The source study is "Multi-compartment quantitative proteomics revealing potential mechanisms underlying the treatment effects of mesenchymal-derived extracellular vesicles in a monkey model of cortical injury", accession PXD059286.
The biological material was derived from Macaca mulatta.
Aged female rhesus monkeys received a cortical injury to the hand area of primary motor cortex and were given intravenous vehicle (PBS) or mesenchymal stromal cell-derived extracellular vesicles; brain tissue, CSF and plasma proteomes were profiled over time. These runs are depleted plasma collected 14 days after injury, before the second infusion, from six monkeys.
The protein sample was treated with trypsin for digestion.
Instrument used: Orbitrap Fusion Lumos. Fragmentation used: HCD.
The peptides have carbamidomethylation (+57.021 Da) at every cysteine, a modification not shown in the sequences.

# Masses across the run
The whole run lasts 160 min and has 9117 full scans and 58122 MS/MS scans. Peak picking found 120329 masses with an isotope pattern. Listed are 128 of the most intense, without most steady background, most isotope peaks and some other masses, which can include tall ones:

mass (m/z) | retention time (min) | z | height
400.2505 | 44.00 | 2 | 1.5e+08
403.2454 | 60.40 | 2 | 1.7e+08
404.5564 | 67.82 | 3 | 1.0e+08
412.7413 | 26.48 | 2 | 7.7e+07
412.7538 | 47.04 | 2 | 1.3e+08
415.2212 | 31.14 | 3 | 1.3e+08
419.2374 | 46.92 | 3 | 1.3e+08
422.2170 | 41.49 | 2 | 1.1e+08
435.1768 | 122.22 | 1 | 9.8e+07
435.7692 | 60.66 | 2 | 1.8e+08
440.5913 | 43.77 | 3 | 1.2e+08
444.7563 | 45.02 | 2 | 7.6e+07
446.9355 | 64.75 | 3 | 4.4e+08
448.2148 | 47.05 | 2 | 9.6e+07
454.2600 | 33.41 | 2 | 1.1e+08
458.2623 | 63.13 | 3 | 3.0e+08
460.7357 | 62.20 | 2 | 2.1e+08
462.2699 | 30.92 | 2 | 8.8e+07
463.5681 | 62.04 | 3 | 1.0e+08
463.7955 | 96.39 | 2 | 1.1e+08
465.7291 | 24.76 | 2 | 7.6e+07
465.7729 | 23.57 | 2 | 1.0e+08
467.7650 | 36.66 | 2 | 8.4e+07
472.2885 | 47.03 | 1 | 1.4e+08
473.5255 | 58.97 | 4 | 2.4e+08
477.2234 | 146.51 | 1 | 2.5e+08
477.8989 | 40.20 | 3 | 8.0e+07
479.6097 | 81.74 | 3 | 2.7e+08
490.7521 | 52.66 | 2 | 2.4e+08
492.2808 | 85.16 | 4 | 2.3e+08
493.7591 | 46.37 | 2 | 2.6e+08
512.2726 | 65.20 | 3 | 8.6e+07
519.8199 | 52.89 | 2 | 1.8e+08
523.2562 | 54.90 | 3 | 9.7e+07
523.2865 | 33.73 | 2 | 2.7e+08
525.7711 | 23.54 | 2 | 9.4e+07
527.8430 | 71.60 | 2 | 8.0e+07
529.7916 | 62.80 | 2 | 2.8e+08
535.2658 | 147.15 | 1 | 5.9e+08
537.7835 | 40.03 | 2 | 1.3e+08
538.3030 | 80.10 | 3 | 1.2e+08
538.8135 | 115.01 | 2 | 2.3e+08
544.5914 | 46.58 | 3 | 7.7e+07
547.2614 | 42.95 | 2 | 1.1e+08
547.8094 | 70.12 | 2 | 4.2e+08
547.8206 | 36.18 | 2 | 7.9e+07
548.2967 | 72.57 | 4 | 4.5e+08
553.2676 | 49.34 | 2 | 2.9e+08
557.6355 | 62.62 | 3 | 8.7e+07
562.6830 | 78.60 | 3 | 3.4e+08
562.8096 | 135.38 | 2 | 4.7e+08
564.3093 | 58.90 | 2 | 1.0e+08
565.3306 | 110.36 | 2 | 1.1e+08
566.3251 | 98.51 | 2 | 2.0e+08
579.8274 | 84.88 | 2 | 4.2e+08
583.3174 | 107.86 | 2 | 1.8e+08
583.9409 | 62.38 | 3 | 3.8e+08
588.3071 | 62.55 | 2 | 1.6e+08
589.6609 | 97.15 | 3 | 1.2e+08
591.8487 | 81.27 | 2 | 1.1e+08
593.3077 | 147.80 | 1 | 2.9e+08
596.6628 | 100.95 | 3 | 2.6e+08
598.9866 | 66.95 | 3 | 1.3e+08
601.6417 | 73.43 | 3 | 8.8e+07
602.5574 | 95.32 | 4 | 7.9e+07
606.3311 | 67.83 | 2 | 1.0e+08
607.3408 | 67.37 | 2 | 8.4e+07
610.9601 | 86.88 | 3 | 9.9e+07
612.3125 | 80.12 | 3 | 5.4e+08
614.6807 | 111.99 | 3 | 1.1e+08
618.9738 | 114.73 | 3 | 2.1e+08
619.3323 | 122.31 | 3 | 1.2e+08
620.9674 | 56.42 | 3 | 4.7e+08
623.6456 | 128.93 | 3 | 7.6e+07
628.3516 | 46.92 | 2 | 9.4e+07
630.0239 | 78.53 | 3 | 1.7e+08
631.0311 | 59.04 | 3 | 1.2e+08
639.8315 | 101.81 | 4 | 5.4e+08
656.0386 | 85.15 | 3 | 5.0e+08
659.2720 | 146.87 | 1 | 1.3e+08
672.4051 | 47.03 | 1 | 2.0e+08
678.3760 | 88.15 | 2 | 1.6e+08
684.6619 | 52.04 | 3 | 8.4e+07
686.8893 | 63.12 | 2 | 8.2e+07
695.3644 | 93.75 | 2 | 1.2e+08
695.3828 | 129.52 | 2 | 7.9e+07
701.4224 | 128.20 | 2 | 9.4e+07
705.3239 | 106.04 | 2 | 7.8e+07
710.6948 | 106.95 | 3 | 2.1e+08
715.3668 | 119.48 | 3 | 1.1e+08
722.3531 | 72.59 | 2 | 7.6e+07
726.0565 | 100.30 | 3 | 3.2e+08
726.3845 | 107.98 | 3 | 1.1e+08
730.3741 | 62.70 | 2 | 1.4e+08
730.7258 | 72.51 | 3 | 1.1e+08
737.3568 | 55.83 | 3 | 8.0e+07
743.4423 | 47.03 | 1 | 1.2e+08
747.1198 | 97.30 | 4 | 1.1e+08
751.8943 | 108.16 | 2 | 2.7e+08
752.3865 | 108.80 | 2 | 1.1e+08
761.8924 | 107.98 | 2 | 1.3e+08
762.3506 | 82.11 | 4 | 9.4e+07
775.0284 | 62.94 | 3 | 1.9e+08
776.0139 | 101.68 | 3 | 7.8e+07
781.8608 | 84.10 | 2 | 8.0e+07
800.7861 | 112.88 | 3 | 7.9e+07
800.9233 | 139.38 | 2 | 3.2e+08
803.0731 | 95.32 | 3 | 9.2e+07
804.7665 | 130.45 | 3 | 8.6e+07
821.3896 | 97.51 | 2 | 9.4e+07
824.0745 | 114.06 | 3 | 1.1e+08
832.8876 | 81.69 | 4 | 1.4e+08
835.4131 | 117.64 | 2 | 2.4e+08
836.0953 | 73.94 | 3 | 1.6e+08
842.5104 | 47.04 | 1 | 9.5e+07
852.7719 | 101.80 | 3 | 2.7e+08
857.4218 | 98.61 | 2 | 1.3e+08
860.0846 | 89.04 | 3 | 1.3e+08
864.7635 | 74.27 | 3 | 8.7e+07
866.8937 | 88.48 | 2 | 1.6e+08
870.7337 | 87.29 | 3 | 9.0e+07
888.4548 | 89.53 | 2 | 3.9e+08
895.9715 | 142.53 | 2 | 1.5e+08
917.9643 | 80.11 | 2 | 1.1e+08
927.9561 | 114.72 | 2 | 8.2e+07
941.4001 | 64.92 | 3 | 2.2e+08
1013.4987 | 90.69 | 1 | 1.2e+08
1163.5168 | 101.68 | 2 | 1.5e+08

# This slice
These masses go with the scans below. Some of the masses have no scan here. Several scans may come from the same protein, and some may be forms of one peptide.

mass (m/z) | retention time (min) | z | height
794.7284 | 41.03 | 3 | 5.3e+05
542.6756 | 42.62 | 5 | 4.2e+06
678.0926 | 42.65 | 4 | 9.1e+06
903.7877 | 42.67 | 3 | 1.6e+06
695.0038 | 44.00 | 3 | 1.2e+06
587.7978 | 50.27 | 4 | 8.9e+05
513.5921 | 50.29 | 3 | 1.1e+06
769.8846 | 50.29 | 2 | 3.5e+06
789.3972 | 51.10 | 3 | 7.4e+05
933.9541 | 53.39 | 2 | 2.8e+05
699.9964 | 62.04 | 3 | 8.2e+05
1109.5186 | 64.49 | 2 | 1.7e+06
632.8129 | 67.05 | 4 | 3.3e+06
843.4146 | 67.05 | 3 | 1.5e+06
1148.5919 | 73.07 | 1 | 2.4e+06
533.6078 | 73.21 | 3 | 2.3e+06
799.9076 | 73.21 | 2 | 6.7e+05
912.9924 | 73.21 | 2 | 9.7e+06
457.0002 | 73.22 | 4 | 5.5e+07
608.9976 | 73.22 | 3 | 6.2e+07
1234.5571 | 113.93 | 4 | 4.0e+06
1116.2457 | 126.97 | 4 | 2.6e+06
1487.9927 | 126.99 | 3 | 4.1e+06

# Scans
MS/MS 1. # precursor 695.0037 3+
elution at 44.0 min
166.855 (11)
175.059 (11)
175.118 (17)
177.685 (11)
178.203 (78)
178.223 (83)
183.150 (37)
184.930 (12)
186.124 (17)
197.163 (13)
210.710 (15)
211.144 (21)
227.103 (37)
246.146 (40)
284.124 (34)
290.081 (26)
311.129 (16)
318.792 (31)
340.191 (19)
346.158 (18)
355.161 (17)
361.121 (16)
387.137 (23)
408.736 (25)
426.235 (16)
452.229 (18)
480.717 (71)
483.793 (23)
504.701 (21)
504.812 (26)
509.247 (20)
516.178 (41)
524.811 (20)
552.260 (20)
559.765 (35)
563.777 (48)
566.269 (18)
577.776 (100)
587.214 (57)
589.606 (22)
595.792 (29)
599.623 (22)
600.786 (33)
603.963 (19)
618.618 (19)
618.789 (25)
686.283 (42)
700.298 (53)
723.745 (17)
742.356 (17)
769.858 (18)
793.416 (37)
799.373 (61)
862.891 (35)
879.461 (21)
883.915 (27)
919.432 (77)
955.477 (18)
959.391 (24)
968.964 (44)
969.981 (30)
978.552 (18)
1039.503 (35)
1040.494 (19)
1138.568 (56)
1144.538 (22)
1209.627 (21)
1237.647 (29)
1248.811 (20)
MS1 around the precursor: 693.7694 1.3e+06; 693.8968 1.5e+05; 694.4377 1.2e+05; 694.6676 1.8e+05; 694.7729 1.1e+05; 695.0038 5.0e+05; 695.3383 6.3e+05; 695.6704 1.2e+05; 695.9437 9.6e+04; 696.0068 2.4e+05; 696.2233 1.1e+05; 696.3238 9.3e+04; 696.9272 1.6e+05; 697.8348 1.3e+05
Possible peptides:
* LPECEAVCGKPKNPADAVQ (secure, 99%)
Peaks accounted for: a2 183.150 | b2 211.144 | y2 246.146 | int. PAD 284.124 | b3 340.191 | int. PADA 355.161 | int. CEA 361.121 | int. PECE 516.178 | int. PECEA 587.214 | int. PECEAV 686.283 | b6 700.298 | b13²⁺ 742.356 | b7 799.373 | b16²⁺ 883.915 | b17²⁺ 919.432 | b8 959.391 | b18²⁺ 968.964

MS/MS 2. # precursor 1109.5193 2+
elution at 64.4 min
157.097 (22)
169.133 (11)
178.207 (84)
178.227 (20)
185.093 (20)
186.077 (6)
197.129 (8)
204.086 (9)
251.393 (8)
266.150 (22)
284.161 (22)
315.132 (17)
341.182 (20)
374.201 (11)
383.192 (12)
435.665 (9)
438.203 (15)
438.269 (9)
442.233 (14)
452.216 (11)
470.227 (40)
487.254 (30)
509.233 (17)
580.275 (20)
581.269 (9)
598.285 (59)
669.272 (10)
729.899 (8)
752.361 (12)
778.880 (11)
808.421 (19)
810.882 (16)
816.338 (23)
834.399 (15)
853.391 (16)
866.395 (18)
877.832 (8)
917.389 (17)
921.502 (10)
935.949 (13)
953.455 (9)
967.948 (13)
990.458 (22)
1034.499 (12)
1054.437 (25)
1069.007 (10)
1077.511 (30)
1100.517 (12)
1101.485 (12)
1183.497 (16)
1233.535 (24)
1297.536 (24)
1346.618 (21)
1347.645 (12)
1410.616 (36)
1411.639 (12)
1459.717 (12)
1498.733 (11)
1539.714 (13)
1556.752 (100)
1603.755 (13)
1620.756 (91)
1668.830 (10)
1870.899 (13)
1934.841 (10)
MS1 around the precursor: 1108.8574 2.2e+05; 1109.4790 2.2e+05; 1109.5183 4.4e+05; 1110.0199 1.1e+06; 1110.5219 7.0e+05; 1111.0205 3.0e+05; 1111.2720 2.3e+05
Possible peptides:
* SPVGEQPILNEHTFCAGM[Oxidation]SK (secure, 99%)
Peaks accounted for: a2 157.097 | int. PV-CO 169.133 | b2 185.093 | int. PV 197.129 | b3-H2O 266.150 | b3 284.161 | int. GEQ 315.132 | b4 341.182 | int. PVGE 383.192 | y4 438.203 | int. PILN 438.269 | a5 442.233 | b5-H2O 452.216 | b5 470.227 | y5 509.233 | b6-H2O 580.275 | b6 598.285 | y6 669.272 | y14-CH4SO²⁺ 778.880 | b8 808.421 | y14²⁺ 810.882 | y7 816.338 | y8-CH4SO 853.391 | y15-NH3²⁺ 866.395 | y8 917.389 | b9 921.502 | y17-CH4SO²⁺ 935.949 | y17²⁺ 967.948 | y9 1054.437 | p-H2O²⁺ 1100.517 | y10 1183.497 | y11-CH4SO 1233.535 | y11 1297.536 | y12-CH4SO 1346.618 | y12 1410.616 | y14-CH4SO 1556.752 | y14 1620.756

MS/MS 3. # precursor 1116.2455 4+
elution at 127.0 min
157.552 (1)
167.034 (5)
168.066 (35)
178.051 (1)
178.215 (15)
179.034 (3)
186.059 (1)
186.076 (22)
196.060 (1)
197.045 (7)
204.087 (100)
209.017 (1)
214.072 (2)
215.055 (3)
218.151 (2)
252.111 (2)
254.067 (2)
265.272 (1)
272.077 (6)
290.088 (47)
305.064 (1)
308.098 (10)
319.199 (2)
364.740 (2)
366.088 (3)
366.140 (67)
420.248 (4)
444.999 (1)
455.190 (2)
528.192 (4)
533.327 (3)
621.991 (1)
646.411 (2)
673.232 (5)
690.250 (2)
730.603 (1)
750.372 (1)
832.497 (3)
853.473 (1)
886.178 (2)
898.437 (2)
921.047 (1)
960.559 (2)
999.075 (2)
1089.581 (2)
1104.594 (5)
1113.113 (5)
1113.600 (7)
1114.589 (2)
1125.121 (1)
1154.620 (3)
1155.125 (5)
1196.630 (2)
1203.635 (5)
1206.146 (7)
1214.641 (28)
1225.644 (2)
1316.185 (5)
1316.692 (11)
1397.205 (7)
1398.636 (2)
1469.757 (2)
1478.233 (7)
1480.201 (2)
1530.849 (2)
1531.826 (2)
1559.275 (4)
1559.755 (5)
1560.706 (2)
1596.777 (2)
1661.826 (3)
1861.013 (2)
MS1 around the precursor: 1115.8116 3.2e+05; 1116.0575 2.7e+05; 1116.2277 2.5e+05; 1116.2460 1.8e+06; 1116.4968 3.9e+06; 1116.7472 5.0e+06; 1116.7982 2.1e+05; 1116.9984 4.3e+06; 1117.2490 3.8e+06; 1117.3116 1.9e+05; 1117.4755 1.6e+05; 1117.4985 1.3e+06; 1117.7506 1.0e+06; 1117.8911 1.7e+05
Possible peptides:
* HN[Glycan:HexNAc4Hex5NeuGc2]LTTGATLINEQWLLTTAK (probable, 90%)
Peaks accounted for: HexNAc-2H2O 168.066 | HexNAc-H2O 186.076 | HexNAc 204.087 | y2 218.151 | b2 252.111 | NeuGc-H2O 290.088 | NeuGc 308.098 | y3 319.199 | HexHexNAc 366.140 | y4 420.248 | Hex2HexNAc 528.192 | y5 533.327 | y6 646.411 | y7 832.497 | y8 960.559 | y9 1089.581 | Y0²⁺ 1113.113 | y10 1203.635 | Y1²⁺ 1214.641 | Y2²⁺ 1316.185 | Y2²⁺ iso1 1316.692 | Y3²⁺ 1397.205 | Y4²⁺ 1478.233 | y13 1530.849 | Y5²⁺ 1559.275 | y17 1861.013

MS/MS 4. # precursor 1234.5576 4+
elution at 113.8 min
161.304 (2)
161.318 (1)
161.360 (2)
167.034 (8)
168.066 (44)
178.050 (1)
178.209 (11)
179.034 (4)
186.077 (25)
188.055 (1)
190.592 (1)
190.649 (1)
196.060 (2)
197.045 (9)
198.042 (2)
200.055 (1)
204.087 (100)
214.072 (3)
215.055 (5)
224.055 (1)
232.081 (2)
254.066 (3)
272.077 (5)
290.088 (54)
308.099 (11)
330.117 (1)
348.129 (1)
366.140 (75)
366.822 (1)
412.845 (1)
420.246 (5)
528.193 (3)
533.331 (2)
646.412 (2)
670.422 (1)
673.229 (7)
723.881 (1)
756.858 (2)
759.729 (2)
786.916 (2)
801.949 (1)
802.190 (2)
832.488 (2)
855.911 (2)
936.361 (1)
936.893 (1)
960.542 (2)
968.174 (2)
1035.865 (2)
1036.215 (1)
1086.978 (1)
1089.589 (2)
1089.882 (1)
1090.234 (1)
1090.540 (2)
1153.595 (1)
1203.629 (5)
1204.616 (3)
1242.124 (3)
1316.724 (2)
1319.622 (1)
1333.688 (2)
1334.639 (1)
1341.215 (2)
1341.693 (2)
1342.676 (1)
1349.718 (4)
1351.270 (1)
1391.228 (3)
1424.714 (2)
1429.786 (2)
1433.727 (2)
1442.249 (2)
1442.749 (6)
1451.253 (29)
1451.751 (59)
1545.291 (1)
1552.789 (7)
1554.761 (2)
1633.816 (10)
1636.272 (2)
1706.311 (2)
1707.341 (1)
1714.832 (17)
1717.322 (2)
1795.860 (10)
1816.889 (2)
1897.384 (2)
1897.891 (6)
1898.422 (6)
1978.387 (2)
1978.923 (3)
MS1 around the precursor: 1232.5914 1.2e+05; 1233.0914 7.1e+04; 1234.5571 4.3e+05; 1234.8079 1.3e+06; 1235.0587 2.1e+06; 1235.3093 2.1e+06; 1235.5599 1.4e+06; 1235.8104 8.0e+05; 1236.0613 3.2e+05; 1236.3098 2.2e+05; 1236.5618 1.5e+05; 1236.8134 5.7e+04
Possible peptides:
* MVSRHN[Glycan:HexNAc4Hex5NeuGc2]LTTGATLINEQWLLTTAK (probable, 90%)
Peaks accounted for: HexNAc-2H2O 168.066 | HexNAc-H2O 186.077 | HexNAc 204.087 | NeuGc-H2O 290.088 | NeuGc 308.099 | HexHexNAc 366.140 | y4 420.246 | Hex2HexNAc 528.193 | y5 533.331 | y6 646.412 | y7 832.488 | y8 960.542 | y9 1089.589 | y10 1203.629 | y11 1316.724 | Y0²⁺ 1349.718 | y12 1429.786 | Y1²⁺ 1451.253 | Y1²⁺ iso1 1451.751 | Y2²⁺ 1552.789 | Y3²⁺ 1633.816 | Y4²⁺ 1714.832 | Y5²⁺ 1795.860

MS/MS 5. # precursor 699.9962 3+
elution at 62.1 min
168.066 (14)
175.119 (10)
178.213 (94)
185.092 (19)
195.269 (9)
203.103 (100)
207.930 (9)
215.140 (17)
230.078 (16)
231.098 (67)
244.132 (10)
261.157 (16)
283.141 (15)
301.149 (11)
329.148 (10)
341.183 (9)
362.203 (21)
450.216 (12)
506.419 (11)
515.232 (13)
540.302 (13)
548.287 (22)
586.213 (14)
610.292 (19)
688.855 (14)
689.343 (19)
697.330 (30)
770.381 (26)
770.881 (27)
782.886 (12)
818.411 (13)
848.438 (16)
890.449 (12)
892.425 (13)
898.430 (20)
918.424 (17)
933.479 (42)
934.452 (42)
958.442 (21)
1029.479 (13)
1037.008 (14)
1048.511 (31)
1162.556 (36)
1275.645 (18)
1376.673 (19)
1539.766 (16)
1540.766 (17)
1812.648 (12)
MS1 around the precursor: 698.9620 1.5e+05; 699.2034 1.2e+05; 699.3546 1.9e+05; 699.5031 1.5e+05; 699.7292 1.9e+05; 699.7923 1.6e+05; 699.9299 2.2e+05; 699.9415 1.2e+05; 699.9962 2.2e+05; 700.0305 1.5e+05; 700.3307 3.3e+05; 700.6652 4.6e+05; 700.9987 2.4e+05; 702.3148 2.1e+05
Possible peptides:
* TEGDGVYTLNN[Deamidated]EKQWTNK (secure, 98%)
Peaks accounted for: a2 203.103 | int. TL 215.140 | int. NN[Deamidated] 230.078 | b2 231.098 | y2-NH3 244.132 | y2 261.157 | int. GDGV 329.148 | y3 362.203 | y4 548.287 | y11²⁺ 688.855 | y12²⁺ 770.381 | y12²⁺ iso1 770.881 | y14²⁺ 848.438 | b9-H2O 918.424 | y7 933.479 | y16²⁺ 934.452 | y8 1048.511 | y9 1162.556 | y10 1275.645 | y11 1376.673 | y12 1539.766 | y12 iso1 1540.766

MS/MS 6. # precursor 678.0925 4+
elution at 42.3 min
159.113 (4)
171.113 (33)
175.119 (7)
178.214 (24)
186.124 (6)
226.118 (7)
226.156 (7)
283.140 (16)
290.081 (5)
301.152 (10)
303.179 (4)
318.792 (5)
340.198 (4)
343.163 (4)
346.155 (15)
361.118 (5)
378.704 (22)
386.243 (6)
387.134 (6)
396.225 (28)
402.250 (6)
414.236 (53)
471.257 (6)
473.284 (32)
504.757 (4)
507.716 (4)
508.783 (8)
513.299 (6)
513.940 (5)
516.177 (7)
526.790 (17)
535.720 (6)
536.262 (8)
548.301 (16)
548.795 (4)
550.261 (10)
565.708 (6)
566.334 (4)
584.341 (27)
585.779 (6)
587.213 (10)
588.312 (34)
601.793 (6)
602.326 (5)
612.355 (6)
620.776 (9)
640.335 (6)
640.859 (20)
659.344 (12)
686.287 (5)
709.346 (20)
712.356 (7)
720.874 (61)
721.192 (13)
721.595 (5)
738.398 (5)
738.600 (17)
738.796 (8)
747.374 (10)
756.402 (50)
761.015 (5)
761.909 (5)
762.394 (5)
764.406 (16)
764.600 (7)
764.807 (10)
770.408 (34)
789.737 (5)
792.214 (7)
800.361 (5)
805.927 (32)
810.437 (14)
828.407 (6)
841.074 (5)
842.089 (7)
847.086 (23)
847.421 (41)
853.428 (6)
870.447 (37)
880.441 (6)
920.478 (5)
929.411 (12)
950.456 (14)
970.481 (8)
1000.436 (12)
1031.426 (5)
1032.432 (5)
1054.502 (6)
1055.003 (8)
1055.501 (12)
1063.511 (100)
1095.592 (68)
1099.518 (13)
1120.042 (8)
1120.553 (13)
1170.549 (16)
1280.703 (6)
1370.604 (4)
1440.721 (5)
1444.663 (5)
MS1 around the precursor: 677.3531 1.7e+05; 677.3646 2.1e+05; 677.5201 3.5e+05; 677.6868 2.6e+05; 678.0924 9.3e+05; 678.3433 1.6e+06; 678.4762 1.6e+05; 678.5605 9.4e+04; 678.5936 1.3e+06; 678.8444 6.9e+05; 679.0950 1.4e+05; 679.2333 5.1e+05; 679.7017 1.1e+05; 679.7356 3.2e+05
Possible peptides:
* AVGDKLPECEAVCGKPKNPADAVQR (secure, 99%)
Peaks accounted for: b2 171.113 | y1 175.119 | int. GK 186.124 | int. KP 226.156 | int. NPA 283.140 | int. EC 290.081 | int. GDK 301.152 | y2 303.179 | int. PKN 340.198 | b4 343.163 | int. CGK 346.155 | int. CEA 361.118 | y7²⁺ 378.704 | int. PEC 387.134 | y3 402.250 | int. GDKL 414.236 | b5 471.257 | y4 473.284 | y14³⁺ 513.940 | int. PECE 516.177 | y10²⁺ 548.301 | b10²⁺ 550.261 | b6-H2O 566.334 | b6 584.341 | b11²⁺ 585.779 | int. PECEA 587.213 | y5 588.312 | y12²⁺ 640.859 | y6 659.344 | int. PECEAV 686.287 | y19³⁺ 709.346 | y13-NH3²⁺ 712.356 | y13²⁺ 720.874 | y7-H2O 738.398 | y7 756.402 | y14²⁺ 770.408 | y21³⁺ 789.737 | y15²⁺ 805.927 | b8 810.437 | y23³⁺ 847.086 | y23³⁺ iso1 847.421 | y8 870.447 | y17²⁺ 950.456 | y19-H2O²⁺ 1054.502 | y19-NH3²⁺ 1055.003 | y19-NH3²⁺ iso1 1055.501 | y19²⁺ 1063.511 | y10 1095.592 | b10 1099.518 | b11 1170.549 | y12 1280.703

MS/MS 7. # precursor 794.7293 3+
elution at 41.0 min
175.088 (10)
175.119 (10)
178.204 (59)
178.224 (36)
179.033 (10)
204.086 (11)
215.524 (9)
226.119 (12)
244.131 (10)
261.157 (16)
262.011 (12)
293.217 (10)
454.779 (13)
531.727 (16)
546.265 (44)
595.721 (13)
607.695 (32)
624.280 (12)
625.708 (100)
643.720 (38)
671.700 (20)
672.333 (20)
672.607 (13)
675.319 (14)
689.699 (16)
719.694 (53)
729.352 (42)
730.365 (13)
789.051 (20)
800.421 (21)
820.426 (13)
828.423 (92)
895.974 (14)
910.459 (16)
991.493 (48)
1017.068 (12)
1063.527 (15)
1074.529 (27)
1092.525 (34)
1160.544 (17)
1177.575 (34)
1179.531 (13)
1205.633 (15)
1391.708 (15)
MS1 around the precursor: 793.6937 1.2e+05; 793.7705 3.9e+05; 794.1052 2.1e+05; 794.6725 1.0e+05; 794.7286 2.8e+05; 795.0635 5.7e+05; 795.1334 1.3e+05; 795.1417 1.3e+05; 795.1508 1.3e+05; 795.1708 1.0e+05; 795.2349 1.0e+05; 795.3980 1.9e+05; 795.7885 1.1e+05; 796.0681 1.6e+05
Possible peptides:
* LRTEGDGVYTLNNEKQW[Oxidation]TNK (outside chance, 35%)
* none of these (favoured, 65%)
Peaks accounted for: y2-NH3 244.131 | y2 261.157 | y4-H2O 546.265 | b6 672.333 | y5-NH3 675.319 | b7 729.352 | p-NH3³⁺ 789.051 | y6 820.426 | b8 828.423 | b9 991.493 | y8 1063.527 | b10-H2O 1074.529 | b10 1092.525 | y9-NH3 1160.544 | y9 1177.575 | b11 1205.633 | y11 1391.708

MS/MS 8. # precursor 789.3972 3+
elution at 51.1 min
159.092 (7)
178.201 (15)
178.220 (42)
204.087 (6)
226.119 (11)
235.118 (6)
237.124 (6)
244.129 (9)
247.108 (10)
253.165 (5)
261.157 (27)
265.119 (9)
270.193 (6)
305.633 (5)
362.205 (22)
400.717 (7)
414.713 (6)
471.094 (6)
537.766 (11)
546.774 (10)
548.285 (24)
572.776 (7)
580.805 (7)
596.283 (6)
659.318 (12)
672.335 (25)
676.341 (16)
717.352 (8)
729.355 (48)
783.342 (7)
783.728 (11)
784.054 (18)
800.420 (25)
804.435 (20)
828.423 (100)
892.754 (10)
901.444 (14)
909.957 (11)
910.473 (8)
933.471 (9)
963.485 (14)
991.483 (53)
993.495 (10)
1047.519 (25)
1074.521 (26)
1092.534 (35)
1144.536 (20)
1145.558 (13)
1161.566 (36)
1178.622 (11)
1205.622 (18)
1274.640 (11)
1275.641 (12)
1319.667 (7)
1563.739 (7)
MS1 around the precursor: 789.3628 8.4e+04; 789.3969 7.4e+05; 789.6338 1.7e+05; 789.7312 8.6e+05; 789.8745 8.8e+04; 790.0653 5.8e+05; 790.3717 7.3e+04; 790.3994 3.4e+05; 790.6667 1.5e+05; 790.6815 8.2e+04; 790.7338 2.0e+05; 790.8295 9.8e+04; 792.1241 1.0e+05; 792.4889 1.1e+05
Compared with scan 5, the neutral mass is about 268.20 Da heavier. Recurring here: that scan's y2, y3, y4 and y7.
Possible peptides:
* LRTEGDGVYTLNNEKQWTNK (secure, 99%)
Peaks accounted for: imm(W) 159.092 | int. YT-CO 237.124 | y2-NH3 244.129 | int. YT-H2O 247.108 | b2-NH3 253.165 | y2 261.157 | int. YT 265.119 | b2 270.193 | y3 362.205 | b8²⁺ 414.713 | b10-H2O²⁺ 537.766 | b10²⁺ 546.774 | y4 548.285 | y9-NH3²⁺ 572.776 | y5-NH3 659.318 | b6 672.335 | y5 676.341 | b13²⁺ 717.352 | b7 729.355 | p-NH3³⁺ 783.728 | y6 804.435 | b8 828.423 | b16-NH3²⁺ 901.444 | b16²⁺ 909.957 | y7 933.471 | a9 963.485 | b9 991.483 | y8 1047.519 | b10-H2O 1074.521 | b10 1092.534 | y9-NH3 1144.536 | y9 1161.566 | b11 1205.622 | y10 1274.640 | y10 iso1 1275.641 | b12 1319.667

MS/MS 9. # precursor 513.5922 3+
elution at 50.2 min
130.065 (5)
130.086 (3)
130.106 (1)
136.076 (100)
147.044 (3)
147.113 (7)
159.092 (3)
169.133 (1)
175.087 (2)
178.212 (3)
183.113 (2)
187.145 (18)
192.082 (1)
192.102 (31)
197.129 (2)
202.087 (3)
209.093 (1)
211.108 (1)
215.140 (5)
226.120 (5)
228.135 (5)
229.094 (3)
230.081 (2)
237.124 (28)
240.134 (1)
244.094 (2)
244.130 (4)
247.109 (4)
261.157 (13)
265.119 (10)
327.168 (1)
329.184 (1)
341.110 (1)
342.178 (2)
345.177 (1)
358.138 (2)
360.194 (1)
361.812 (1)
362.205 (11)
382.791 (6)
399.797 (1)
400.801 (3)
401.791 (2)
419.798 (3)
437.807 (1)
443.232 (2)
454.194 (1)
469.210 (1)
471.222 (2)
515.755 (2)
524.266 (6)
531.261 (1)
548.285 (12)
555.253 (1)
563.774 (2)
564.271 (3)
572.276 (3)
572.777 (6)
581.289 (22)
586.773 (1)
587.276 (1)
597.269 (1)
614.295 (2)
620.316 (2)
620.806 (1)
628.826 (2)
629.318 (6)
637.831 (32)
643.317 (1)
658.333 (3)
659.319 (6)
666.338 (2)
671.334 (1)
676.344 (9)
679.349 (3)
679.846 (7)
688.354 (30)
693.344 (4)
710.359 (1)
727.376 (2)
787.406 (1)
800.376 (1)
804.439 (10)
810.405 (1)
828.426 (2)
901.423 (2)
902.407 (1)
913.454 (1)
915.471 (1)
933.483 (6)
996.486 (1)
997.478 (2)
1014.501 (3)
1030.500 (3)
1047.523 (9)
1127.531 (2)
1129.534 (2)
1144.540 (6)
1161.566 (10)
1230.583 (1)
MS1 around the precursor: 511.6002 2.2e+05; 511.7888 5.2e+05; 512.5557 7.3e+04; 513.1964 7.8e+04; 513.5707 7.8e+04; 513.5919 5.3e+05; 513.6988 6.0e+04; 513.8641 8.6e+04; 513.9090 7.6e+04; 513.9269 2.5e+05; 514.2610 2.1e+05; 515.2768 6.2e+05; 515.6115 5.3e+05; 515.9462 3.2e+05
Compared with scan 8, the neutral mass is about 827.41 Da lighter. Shared peaks include that scan's y2, y3, y4, y5, y6, y7, y8 and y9. Shifted by that mass: scan 8's b10 to 265.119 (b2 here).
Possible peptides:
* YTLNNEKQWTNK (secure, 99%)
Peaks accounted for: y1-NH3 130.086 | imm(Y) 136.076 | y1 147.113 | imm(W) 159.092 | int. TL-CO 187.145 | int. TL-H2O 197.129 | int. TL 215.140 | int. LN 228.135 | int. NN 229.094 | a2 237.124 | int. NE 244.094 | y2-NH3 244.130 | b2-H2O 247.109 | y2 261.157 | b2 265.119 | int. TLN 329.184 | int. LNN 342.178 | y3-NH3 345.177 | int. NNE 358.138 | b3-H2O 360.194 | y3 362.205 | int. LNNE 471.222 | y8-NH3²⁺ 515.755 | y8²⁺ 524.266 | y4-NH3 531.261 | y4 548.285 | y9-NH3²⁺ 572.777 | y9²⁺ 581.289 | y10-H2O²⁺ 628.826 | y10-NH3²⁺ 629.318 | y10²⁺ 637.831 | y5-H2O 658.333 | y5-NH3 659.319 | y5 676.344 | y11-H2O²⁺ 679.349 | y11-NH3²⁺ 679.846 | y11²⁺ 688.354 | y6-NH3 787.406 | y6 804.439 | y7-H2O 915.471 | y7 933.483 | y8-NH3 1030.500 | y8 1047.523 | y9-NH3 1144.540 | y9 1161.566

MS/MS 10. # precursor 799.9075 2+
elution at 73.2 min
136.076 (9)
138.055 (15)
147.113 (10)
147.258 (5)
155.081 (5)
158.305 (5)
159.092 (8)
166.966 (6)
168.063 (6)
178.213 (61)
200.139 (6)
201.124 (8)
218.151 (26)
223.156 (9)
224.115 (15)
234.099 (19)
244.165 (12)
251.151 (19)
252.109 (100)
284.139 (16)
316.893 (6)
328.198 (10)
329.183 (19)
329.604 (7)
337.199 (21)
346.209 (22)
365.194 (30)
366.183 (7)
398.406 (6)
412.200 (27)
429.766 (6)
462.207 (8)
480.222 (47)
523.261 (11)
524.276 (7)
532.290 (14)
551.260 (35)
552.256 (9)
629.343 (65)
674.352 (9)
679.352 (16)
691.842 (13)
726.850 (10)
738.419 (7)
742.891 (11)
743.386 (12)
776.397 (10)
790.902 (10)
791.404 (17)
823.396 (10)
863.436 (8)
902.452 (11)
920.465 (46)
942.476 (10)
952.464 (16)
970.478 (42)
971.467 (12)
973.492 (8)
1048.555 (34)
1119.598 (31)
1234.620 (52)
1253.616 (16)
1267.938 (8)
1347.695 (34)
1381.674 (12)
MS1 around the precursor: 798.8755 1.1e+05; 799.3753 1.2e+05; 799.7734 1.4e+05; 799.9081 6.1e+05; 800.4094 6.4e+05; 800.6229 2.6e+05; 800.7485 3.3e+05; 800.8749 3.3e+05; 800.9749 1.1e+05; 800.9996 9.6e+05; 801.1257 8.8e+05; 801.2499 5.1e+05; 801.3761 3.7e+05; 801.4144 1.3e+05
Possible peptides:
* GGHLDAKGSFPWQAK (secure, 99%)
Peaks accounted for: y1 147.113 | imm(W) 159.092 | y2-H2O 200.139 | y2-NH3 201.124 | y2 218.151 | int. HL-CO 223.156 | a3 224.115 | b3-H2O 234.099 | int. HL 251.151 | b3 252.109 | int. PW 284.139 | y3-H2O 328.198 | y3-NH3 329.183 | a4 337.199 | y3 346.209 | b4 365.194 | b9²⁺ 412.200 | b5-H2O 462.207 | b5 480.222 | a6 523.261 | y4 532.290 | b6 551.260 | y5 629.343 | y12²⁺ 674.352 | b7 679.352 | b14²⁺ 726.850 | y13²⁺ 742.891 | y6 776.397 | p-H2O²⁺ 790.902 | p-NH3²⁺ 791.404 | b9 823.396 | y7 863.436 | y8-H2O 902.452 | y8 920.465 | a10 942.476 | b10-H2O 952.464 | b10 970.478 | y9 1048.555 | y10 1119.598 | y11 1234.620 | b12 1253.616 | y12 1347.695 | b13 1381.674

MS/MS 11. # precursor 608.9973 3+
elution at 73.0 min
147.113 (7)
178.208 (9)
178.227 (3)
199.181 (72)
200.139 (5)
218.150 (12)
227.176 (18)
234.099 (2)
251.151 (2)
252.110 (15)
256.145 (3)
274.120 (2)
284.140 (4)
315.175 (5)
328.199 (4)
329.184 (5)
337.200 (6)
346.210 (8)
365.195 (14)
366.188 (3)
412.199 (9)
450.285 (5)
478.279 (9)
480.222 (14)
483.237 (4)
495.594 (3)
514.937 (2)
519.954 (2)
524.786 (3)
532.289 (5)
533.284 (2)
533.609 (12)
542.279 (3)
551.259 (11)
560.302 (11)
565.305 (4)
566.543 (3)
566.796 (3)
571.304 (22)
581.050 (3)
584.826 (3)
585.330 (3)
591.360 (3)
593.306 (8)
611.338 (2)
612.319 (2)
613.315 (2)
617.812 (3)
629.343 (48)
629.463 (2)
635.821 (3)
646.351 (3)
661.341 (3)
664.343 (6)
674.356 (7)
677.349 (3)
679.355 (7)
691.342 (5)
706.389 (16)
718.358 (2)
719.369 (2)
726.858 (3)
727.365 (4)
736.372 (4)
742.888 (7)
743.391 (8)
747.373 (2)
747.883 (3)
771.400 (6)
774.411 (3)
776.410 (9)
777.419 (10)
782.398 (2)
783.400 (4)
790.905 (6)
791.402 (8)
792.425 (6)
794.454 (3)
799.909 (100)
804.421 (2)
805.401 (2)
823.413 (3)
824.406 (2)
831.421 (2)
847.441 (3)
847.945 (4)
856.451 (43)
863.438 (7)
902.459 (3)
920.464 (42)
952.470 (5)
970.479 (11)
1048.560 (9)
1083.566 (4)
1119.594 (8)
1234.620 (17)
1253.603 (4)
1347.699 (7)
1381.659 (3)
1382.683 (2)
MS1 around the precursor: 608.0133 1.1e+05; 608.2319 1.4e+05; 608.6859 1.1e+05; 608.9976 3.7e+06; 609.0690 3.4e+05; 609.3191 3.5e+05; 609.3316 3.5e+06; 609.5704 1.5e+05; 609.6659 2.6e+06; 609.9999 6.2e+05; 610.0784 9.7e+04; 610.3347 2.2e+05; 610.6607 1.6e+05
Compared with scan 10, the neutral mass is about 226.17 Da heavier. The two peak together, so the shorter may have broken off the longer in the ion source. The peaks in common include that scan's y7, y8, y9, y10, y11, y12, y12²⁺ and y13²⁺. Shifted by that mass: that scan's b3 to 478.279 (b5 here), b4 to 591.360 (b6 here), b5 to 706.389 (b7 here), b6 to 777.419 (b8 here).
Possible peptides:
* ILGGHLDAKGSFPWQAK (secure, 99%)
Peaks accounted for: y1 147.113 | a2 199.181 | y2-H2O 200.139 | y2 218.150 | b2 227.176 | int. HL 251.151 | int. GGH 252.110 | int. PW-CO 256.145 | int. PW 284.140 | y5²⁺ 315.175 | y3-H2O 328.199 | y3-NH3 329.184 | y3 346.210 | int. LGGH 365.195 | int. PWQ 412.199 | a5 450.285 | b5 478.279 | int. PWQA 483.237 | y9²⁺ 524.786 | y4 532.289 | y15³⁺ 533.609 | y10²⁺ 560.302 | y16³⁺ 571.304 | b6 591.360 | y5-NH3 612.319 | y11²⁺ 617.812 | y5 629.343 | y12²⁺ 674.356 | b7 706.389 | y13²⁺ 742.888 | y13²⁺ iso1 743.391 | y14²⁺ 771.400 | y6 776.410 | b8 777.419 | y15-H2O²⁺ 790.905 | y15-NH3²⁺ 791.402 | y15²⁺ 799.909 | b15²⁺ 804.421 | b16-NH3²⁺ 831.421 | y16-H2O²⁺ 847.441 | y16-NH3²⁺ 847.945 | y16²⁺ 856.451 | y7 863.438 | y8-H2O 902.459 | y8 920.464 | y9 1048.560 | y10 1119.594 | y11 1234.620 | y12 1347.699

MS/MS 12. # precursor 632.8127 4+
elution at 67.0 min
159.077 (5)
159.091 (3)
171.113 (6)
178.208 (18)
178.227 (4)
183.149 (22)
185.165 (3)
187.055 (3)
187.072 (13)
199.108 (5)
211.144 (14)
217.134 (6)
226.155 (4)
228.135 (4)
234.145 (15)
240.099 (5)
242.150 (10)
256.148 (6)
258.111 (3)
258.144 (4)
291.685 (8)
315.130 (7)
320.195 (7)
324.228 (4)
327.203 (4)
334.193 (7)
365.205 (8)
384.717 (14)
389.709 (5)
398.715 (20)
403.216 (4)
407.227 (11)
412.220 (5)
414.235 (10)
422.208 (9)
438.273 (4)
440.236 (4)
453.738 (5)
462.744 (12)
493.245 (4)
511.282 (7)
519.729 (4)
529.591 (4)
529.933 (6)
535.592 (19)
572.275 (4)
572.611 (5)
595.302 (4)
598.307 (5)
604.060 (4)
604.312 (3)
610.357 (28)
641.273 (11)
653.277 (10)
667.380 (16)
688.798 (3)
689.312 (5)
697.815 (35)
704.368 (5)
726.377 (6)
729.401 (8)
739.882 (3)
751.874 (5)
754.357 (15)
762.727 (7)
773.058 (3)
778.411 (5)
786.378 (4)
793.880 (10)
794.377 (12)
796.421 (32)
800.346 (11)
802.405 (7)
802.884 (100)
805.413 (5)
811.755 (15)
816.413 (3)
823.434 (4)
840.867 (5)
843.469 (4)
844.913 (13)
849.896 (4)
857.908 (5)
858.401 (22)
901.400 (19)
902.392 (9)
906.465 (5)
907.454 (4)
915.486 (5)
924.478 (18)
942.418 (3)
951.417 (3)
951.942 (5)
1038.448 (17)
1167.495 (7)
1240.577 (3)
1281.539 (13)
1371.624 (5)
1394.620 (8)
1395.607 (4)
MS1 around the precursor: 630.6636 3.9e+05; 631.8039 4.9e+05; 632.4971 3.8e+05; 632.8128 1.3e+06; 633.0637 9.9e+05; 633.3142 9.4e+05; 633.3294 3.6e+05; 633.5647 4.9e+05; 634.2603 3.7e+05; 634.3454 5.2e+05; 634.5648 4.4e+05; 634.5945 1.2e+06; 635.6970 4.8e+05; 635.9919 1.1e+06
Possible peptides:
* TPKSPVGEQPILNEHTFCAGMSK (secure, 99%)
Peaks accounted for: int. GE-CO 159.077 | a2 171.113 | int. PI-CO 183.149 | int. GE 187.072 | b2 199.108 | int. PI 211.144 | int. PK 226.155 | int. LN 228.135 | y2 234.145 | int. EQ-H2O 240.099 | b5²⁺ 256.148 | int. EQ 258.111 | int. GEQ 315.130 | int. PIL 324.228 | b3 327.203 | b7²⁺ 334.193 | b8-H2O²⁺ 389.709 | b8²⁺ 398.715 | b4 414.235 | y4 422.208 | int. PILN 438.273 | b9-H2O²⁺ 453.738 | b9²⁺ 462.744 | y5 493.245 | y9²⁺ 519.729 | y14³⁺ 535.592 | b6 610.357 | y11²⁺ 641.273 | y6 653.277 | b7 667.380 | y12²⁺ 697.815 | y13²⁺ 754.357 | b8-H2O 778.411 | y14-H2O²⁺ 793.880 | y14-NH3²⁺ 794.377 | b8 796.421 | y7 800.346 | y14²⁺ 802.884 | y15-H2O²⁺ 857.908 | y15-NH3²⁺ 858.401 | y8 901.400 | b9-H2O 906.465 | b9-NH3 907.454 | b9 924.478 | y9 1038.448 | y10 1167.495 | y11 1281.539 | y12 1394.620

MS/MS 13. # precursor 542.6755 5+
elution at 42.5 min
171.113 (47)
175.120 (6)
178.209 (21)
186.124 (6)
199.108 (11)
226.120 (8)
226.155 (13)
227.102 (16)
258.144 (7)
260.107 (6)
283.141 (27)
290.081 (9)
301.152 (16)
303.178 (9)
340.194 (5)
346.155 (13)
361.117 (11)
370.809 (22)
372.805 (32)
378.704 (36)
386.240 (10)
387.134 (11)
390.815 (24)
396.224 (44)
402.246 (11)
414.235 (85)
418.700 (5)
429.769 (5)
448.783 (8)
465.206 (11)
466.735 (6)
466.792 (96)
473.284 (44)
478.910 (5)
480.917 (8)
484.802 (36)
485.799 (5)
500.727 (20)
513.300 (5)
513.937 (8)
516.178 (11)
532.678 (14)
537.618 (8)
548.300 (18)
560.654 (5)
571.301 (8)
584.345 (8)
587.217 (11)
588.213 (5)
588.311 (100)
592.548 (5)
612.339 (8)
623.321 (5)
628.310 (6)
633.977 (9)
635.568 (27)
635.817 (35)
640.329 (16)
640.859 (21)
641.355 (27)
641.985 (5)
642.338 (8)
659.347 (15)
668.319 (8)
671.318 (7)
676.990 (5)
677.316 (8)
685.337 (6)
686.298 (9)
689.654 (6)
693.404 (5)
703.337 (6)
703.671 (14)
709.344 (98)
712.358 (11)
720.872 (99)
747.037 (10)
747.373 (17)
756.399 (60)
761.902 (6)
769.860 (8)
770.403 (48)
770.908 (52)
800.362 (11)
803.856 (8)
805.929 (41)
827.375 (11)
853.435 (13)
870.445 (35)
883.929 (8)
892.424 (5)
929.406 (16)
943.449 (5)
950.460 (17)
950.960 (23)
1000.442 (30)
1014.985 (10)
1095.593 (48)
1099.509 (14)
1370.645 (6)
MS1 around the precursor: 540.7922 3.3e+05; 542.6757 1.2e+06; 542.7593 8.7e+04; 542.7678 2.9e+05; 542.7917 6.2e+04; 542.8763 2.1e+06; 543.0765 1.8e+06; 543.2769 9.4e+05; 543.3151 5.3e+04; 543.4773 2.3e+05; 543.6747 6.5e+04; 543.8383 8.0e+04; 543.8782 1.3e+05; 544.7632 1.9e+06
Same neutral mass as scan 6, in a different charge state and at about the same time. Recurring here: scan 6's y10²⁺, y12²⁺, y13²⁺, y14²⁺, y14³⁺, y15²⁺, y17²⁺ and y19³⁺.
Possible peptides:
* AVGDKLPECEAVCGKPKNPADAVQR (secure, 99%)
Peaks accounted for: b2 171.113 | y1 175.120 | int. GK 186.124 | int. PE-CO 199.108 | int. KP 226.155 | int. PE 227.102 | int. VC 260.107 | int. NPA 283.141 | int. EC 290.081 | int. GDK 301.152 | y2 303.178 | int. CGK 346.155 | int. CEA 361.117 | y7²⁺ 378.704 | int. PEC 387.134 | y3 402.246 | int. GDKL 414.235 | y4 473.284 | y13³⁺ 480.917 | y14³⁺ 513.937 | int. PECE 516.178 | y15³⁺ 537.618 | y10²⁺ 548.300 | b6 584.345 | int. PECEA 587.217 | y5 588.311 | y17³⁺ 633.977 | y12²⁺ 640.859 | y12²⁺ iso1 641.355 | y6 659.347 | y18³⁺ 676.990 | y19³⁺ 709.344 | y13-NH3²⁺ 712.358 | y13²⁺ 720.872 | y20³⁺ 747.037 | y20³⁺ iso1 747.373 | y7 756.399 | y14-NH3²⁺ 761.902 | y14²⁺ 770.403 | y14²⁺ iso1 770.908 | y15²⁺ 805.929 | y8 870.445 | y17²⁺ 950.460 | y17²⁺ iso1 950.960 | y18²⁺ 1014.985 | y10 1095.593 | b10 1099.509

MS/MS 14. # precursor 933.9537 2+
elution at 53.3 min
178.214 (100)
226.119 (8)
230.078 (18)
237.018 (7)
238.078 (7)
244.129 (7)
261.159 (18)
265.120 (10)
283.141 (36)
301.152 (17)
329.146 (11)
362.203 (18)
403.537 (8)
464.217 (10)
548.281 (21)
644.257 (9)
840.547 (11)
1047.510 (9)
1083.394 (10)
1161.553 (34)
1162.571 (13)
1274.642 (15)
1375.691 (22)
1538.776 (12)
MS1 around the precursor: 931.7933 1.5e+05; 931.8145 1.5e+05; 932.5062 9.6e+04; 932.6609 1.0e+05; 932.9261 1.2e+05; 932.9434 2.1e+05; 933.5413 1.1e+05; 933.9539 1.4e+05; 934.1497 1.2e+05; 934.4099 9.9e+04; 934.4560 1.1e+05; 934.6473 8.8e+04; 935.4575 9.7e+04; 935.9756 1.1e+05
Compared with scan 9, the neutral mass is about 328.14 Da heavier. Recurring here: that scan's y2, y3, y4, y8 and y9.
Possible peptides:
* GDGVYTLNNEKQWTNK (secure, 99%)
Peaks accounted for: b3 230.078 | y2-NH3 244.129 | y2 261.159 | int. YT 265.120 | a4 301.152 | b4 329.146 | y3 362.203 | y4 548.281 | y8 1047.510 | y9 1161.553 | y10 1274.642 | y11 1375.691 | y12 1538.776

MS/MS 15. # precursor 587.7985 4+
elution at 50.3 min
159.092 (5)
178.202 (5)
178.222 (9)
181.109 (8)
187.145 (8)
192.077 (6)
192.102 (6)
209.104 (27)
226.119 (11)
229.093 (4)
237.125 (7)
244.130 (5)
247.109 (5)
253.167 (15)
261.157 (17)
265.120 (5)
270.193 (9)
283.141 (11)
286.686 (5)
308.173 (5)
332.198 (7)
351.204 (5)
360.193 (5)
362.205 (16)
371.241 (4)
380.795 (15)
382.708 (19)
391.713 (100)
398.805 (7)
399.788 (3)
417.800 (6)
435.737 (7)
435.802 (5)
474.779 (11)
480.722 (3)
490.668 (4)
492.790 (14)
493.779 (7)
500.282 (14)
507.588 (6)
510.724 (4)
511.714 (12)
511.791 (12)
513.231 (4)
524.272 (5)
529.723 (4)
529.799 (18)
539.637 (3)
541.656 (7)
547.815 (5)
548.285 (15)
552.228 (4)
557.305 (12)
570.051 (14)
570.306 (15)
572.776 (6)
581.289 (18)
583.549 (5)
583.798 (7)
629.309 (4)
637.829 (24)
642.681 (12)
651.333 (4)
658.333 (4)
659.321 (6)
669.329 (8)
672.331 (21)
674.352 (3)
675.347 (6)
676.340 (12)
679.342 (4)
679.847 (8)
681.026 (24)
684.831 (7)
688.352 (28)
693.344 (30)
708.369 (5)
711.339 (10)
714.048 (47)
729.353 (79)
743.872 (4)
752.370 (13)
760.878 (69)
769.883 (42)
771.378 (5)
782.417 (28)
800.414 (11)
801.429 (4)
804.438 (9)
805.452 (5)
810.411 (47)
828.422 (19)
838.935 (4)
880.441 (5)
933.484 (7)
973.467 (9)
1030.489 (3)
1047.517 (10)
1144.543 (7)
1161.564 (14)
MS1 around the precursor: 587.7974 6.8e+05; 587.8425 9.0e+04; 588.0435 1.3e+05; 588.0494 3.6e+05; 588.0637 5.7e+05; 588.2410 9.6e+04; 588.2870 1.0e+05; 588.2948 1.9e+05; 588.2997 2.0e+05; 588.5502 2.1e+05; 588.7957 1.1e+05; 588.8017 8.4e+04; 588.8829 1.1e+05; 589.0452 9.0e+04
Possible peptides:
* LRTEGDGVYT[Dehydrated]LNNEKQWTNK (uncertain, 40%)
* none of these (uncertain, 60%)
Peaks accounted for: imm(W) 159.092 | int. NN 229.093 | y2-NH3 244.130 | int. YT[Dehydrated] 247.109 | b2-NH3 253.167 | y2 261.157 | b2 270.193 | int. YT[Dehydrated]L 360.193 | y3 362.205 | b3 371.241 | b4 500.282 | y12³⁺ 507.588 | y8²⁺ 524.272 | y4 548.285 | b5 557.305 | y9-NH3²⁺ 572.776 | y9²⁺ 581.289 | p-NH3⁴⁺ 583.549 | p-NH3⁴⁺ iso1 583.798 | y10-NH3²⁺ 629.309 | y10²⁺ 637.829 | b12²⁺ 651.333 | y5-H2O 658.333 | y5-NH3 659.321 | b6 672.331 | y5 676.340 | y11²⁺ 679.342 | b7-H2O 711.339 | b7 729.353 | y12-NH3²⁺ 752.370 | y12²⁺ 760.878 | y6 804.438 | y13²⁺ 810.411 | b8 828.422 | y14²⁺ 838.935 | y7 933.484 | b9-H2O 973.467 | y8-NH3 1030.489 | y8 1047.517 | y9-NH3 1144.543 | y9 1161.564

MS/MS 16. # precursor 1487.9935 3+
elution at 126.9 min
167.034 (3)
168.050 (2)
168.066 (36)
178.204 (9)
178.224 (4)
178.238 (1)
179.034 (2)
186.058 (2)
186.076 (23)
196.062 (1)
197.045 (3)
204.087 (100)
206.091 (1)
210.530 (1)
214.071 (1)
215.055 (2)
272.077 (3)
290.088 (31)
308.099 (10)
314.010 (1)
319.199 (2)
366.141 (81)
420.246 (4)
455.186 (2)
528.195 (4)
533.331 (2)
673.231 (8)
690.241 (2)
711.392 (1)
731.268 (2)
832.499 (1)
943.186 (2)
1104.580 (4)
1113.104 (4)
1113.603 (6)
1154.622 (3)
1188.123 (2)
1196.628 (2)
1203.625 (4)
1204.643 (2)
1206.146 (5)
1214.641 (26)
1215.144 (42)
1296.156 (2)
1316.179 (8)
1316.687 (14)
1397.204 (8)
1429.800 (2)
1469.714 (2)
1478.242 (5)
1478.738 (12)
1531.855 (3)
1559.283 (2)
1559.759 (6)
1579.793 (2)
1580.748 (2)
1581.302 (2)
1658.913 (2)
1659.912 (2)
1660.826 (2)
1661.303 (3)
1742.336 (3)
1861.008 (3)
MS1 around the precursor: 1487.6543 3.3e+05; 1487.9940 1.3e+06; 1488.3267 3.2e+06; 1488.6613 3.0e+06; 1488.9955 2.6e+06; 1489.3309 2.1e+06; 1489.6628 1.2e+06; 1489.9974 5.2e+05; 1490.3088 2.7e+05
Possible peptides:
* HN[Glycan:HexNAc4Hex5NeuGc2]LTTGATLINEQWLLTTAK (probable, 90%)
Peaks accounted for: HexNAc-2H2O 168.066 | HexNAc-H2O 186.076 | HexNAc 204.087 | NeuGc-H2O 290.088 | NeuGc 308.099 | y3 319.199 | HexHexNAc 366.141 | y4 420.246 | Hex2HexNAc 528.195 | y5 533.331 | y7 832.499 | Y0²⁺ 1113.104 | Y0²⁺ iso1 1113.603 | y10 1203.625 | Y1²⁺ 1214.641 | Y1²⁺ iso1 1215.144 | Y2²⁺ 1316.179 | Y2²⁺ iso1 1316.687 | Y3²⁺ 1397.204 | y12 1429.800 | Y4²⁺ 1478.242 | Y4²⁺ iso1 1478.738 | Y5²⁺ 1559.283 | b14 1579.793 | y15 1658.913 | y15 iso1 1659.912 | y17 1861.008

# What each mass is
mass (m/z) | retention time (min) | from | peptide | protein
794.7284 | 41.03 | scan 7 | LRTEGDGVYTLNNEKQW[Oxidation]TNK (only a guess) | Haptoglobin (H9Z8D4), if the peptide is right
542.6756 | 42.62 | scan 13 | AVGDKLPECEAVCGKPKNPADAVQR | Haptoglobin (H9Z8D4)
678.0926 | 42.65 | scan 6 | AVGDKLPECEAVCGKPKNPADAVQR | Haptoglobin (H9Z8D4)
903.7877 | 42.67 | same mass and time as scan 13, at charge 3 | AVGDKLPECEAVCGKPKNPADAVQR | Haptoglobin (H9Z8D4)
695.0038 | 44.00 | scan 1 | LPECEAVCGKPKNPADAVQ | Haptoglobin (H9Z8D4)
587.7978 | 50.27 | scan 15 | LRTEGDGVYT[Dehydrated]LNNEKQWTNK (only a guess) | Haptoglobin (H9Z8D4), if the peptide is right
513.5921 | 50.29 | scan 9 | YTLNNEKQWTNK | Haptoglobin (H9Z8D4)
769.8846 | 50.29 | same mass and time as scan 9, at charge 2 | YTLNNEKQWTNK | Haptoglobin (H9Z8D4)
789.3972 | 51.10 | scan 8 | LRTEGDGVYTLNNEKQWTNK | Haptoglobin (H9Z8D4)
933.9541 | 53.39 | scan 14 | GDGVYTLNNEKQWTNK | Haptoglobin (H9Z8D4)
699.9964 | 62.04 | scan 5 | TEGDGVYTLNN[Deamidated]EKQWTNK | Haptoglobin (H9Z8D4)
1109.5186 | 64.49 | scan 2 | SPVGEQPILNEHTFCAGM[Oxidation]SK | a variant or close relative of Haptoglobin (H9Z8D4)
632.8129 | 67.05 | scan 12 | TPKSPVGEQPILNEHTFCAGMSK | a variant or close relative of Haptoglobin (H9Z8D4)
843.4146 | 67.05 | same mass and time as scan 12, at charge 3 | TPKSPVGEQPILNEHTFCAGMSK | a variant or close relative of Haptoglobin (H9Z8D4)
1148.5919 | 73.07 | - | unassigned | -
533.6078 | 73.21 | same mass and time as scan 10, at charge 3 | GGHLDAKGSFPWQAK | Haptoglobin (H9Z8D4)
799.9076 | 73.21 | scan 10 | GGHLDAKGSFPWQAK | Haptoglobin (H9Z8D4)
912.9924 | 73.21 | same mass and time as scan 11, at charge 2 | ILGGHLDAKGSFPWQAK | Haptoglobin (H9Z8D4)
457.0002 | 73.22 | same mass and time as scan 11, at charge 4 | ILGGHLDAKGSFPWQAK | Haptoglobin (H9Z8D4)
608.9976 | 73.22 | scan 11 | ILGGHLDAKGSFPWQAK | Haptoglobin (H9Z8D4)
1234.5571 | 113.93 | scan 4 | MVSRHN[Glycan:HexNAc4Hex5NeuGc2]LTTGATLINEQWLLTTAK | a variant or close relative of Haptoglobin (H9Z8D4)
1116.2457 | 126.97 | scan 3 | HN[Glycan:HexNAc4Hex5NeuGc2]LTTGATLINEQWLLTTAK | a variant or close relative of Haptoglobin (H9Z8D4)
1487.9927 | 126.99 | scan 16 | HN[Glycan:HexNAc4Hex5NeuGc2]LTTGATLINEQWLLTTAK | a variant or close relative of Haptoglobin (H9Z8D4)

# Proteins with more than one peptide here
- Scans 1, 2, 3, 4, 5, 6, 8, 9, 10, 11, 12, 13, 14 and 16: 12 peptides of Haptoglobin (HP, H9Z8D4) or of its close relatives. Scans 7 and 15 may belong here too.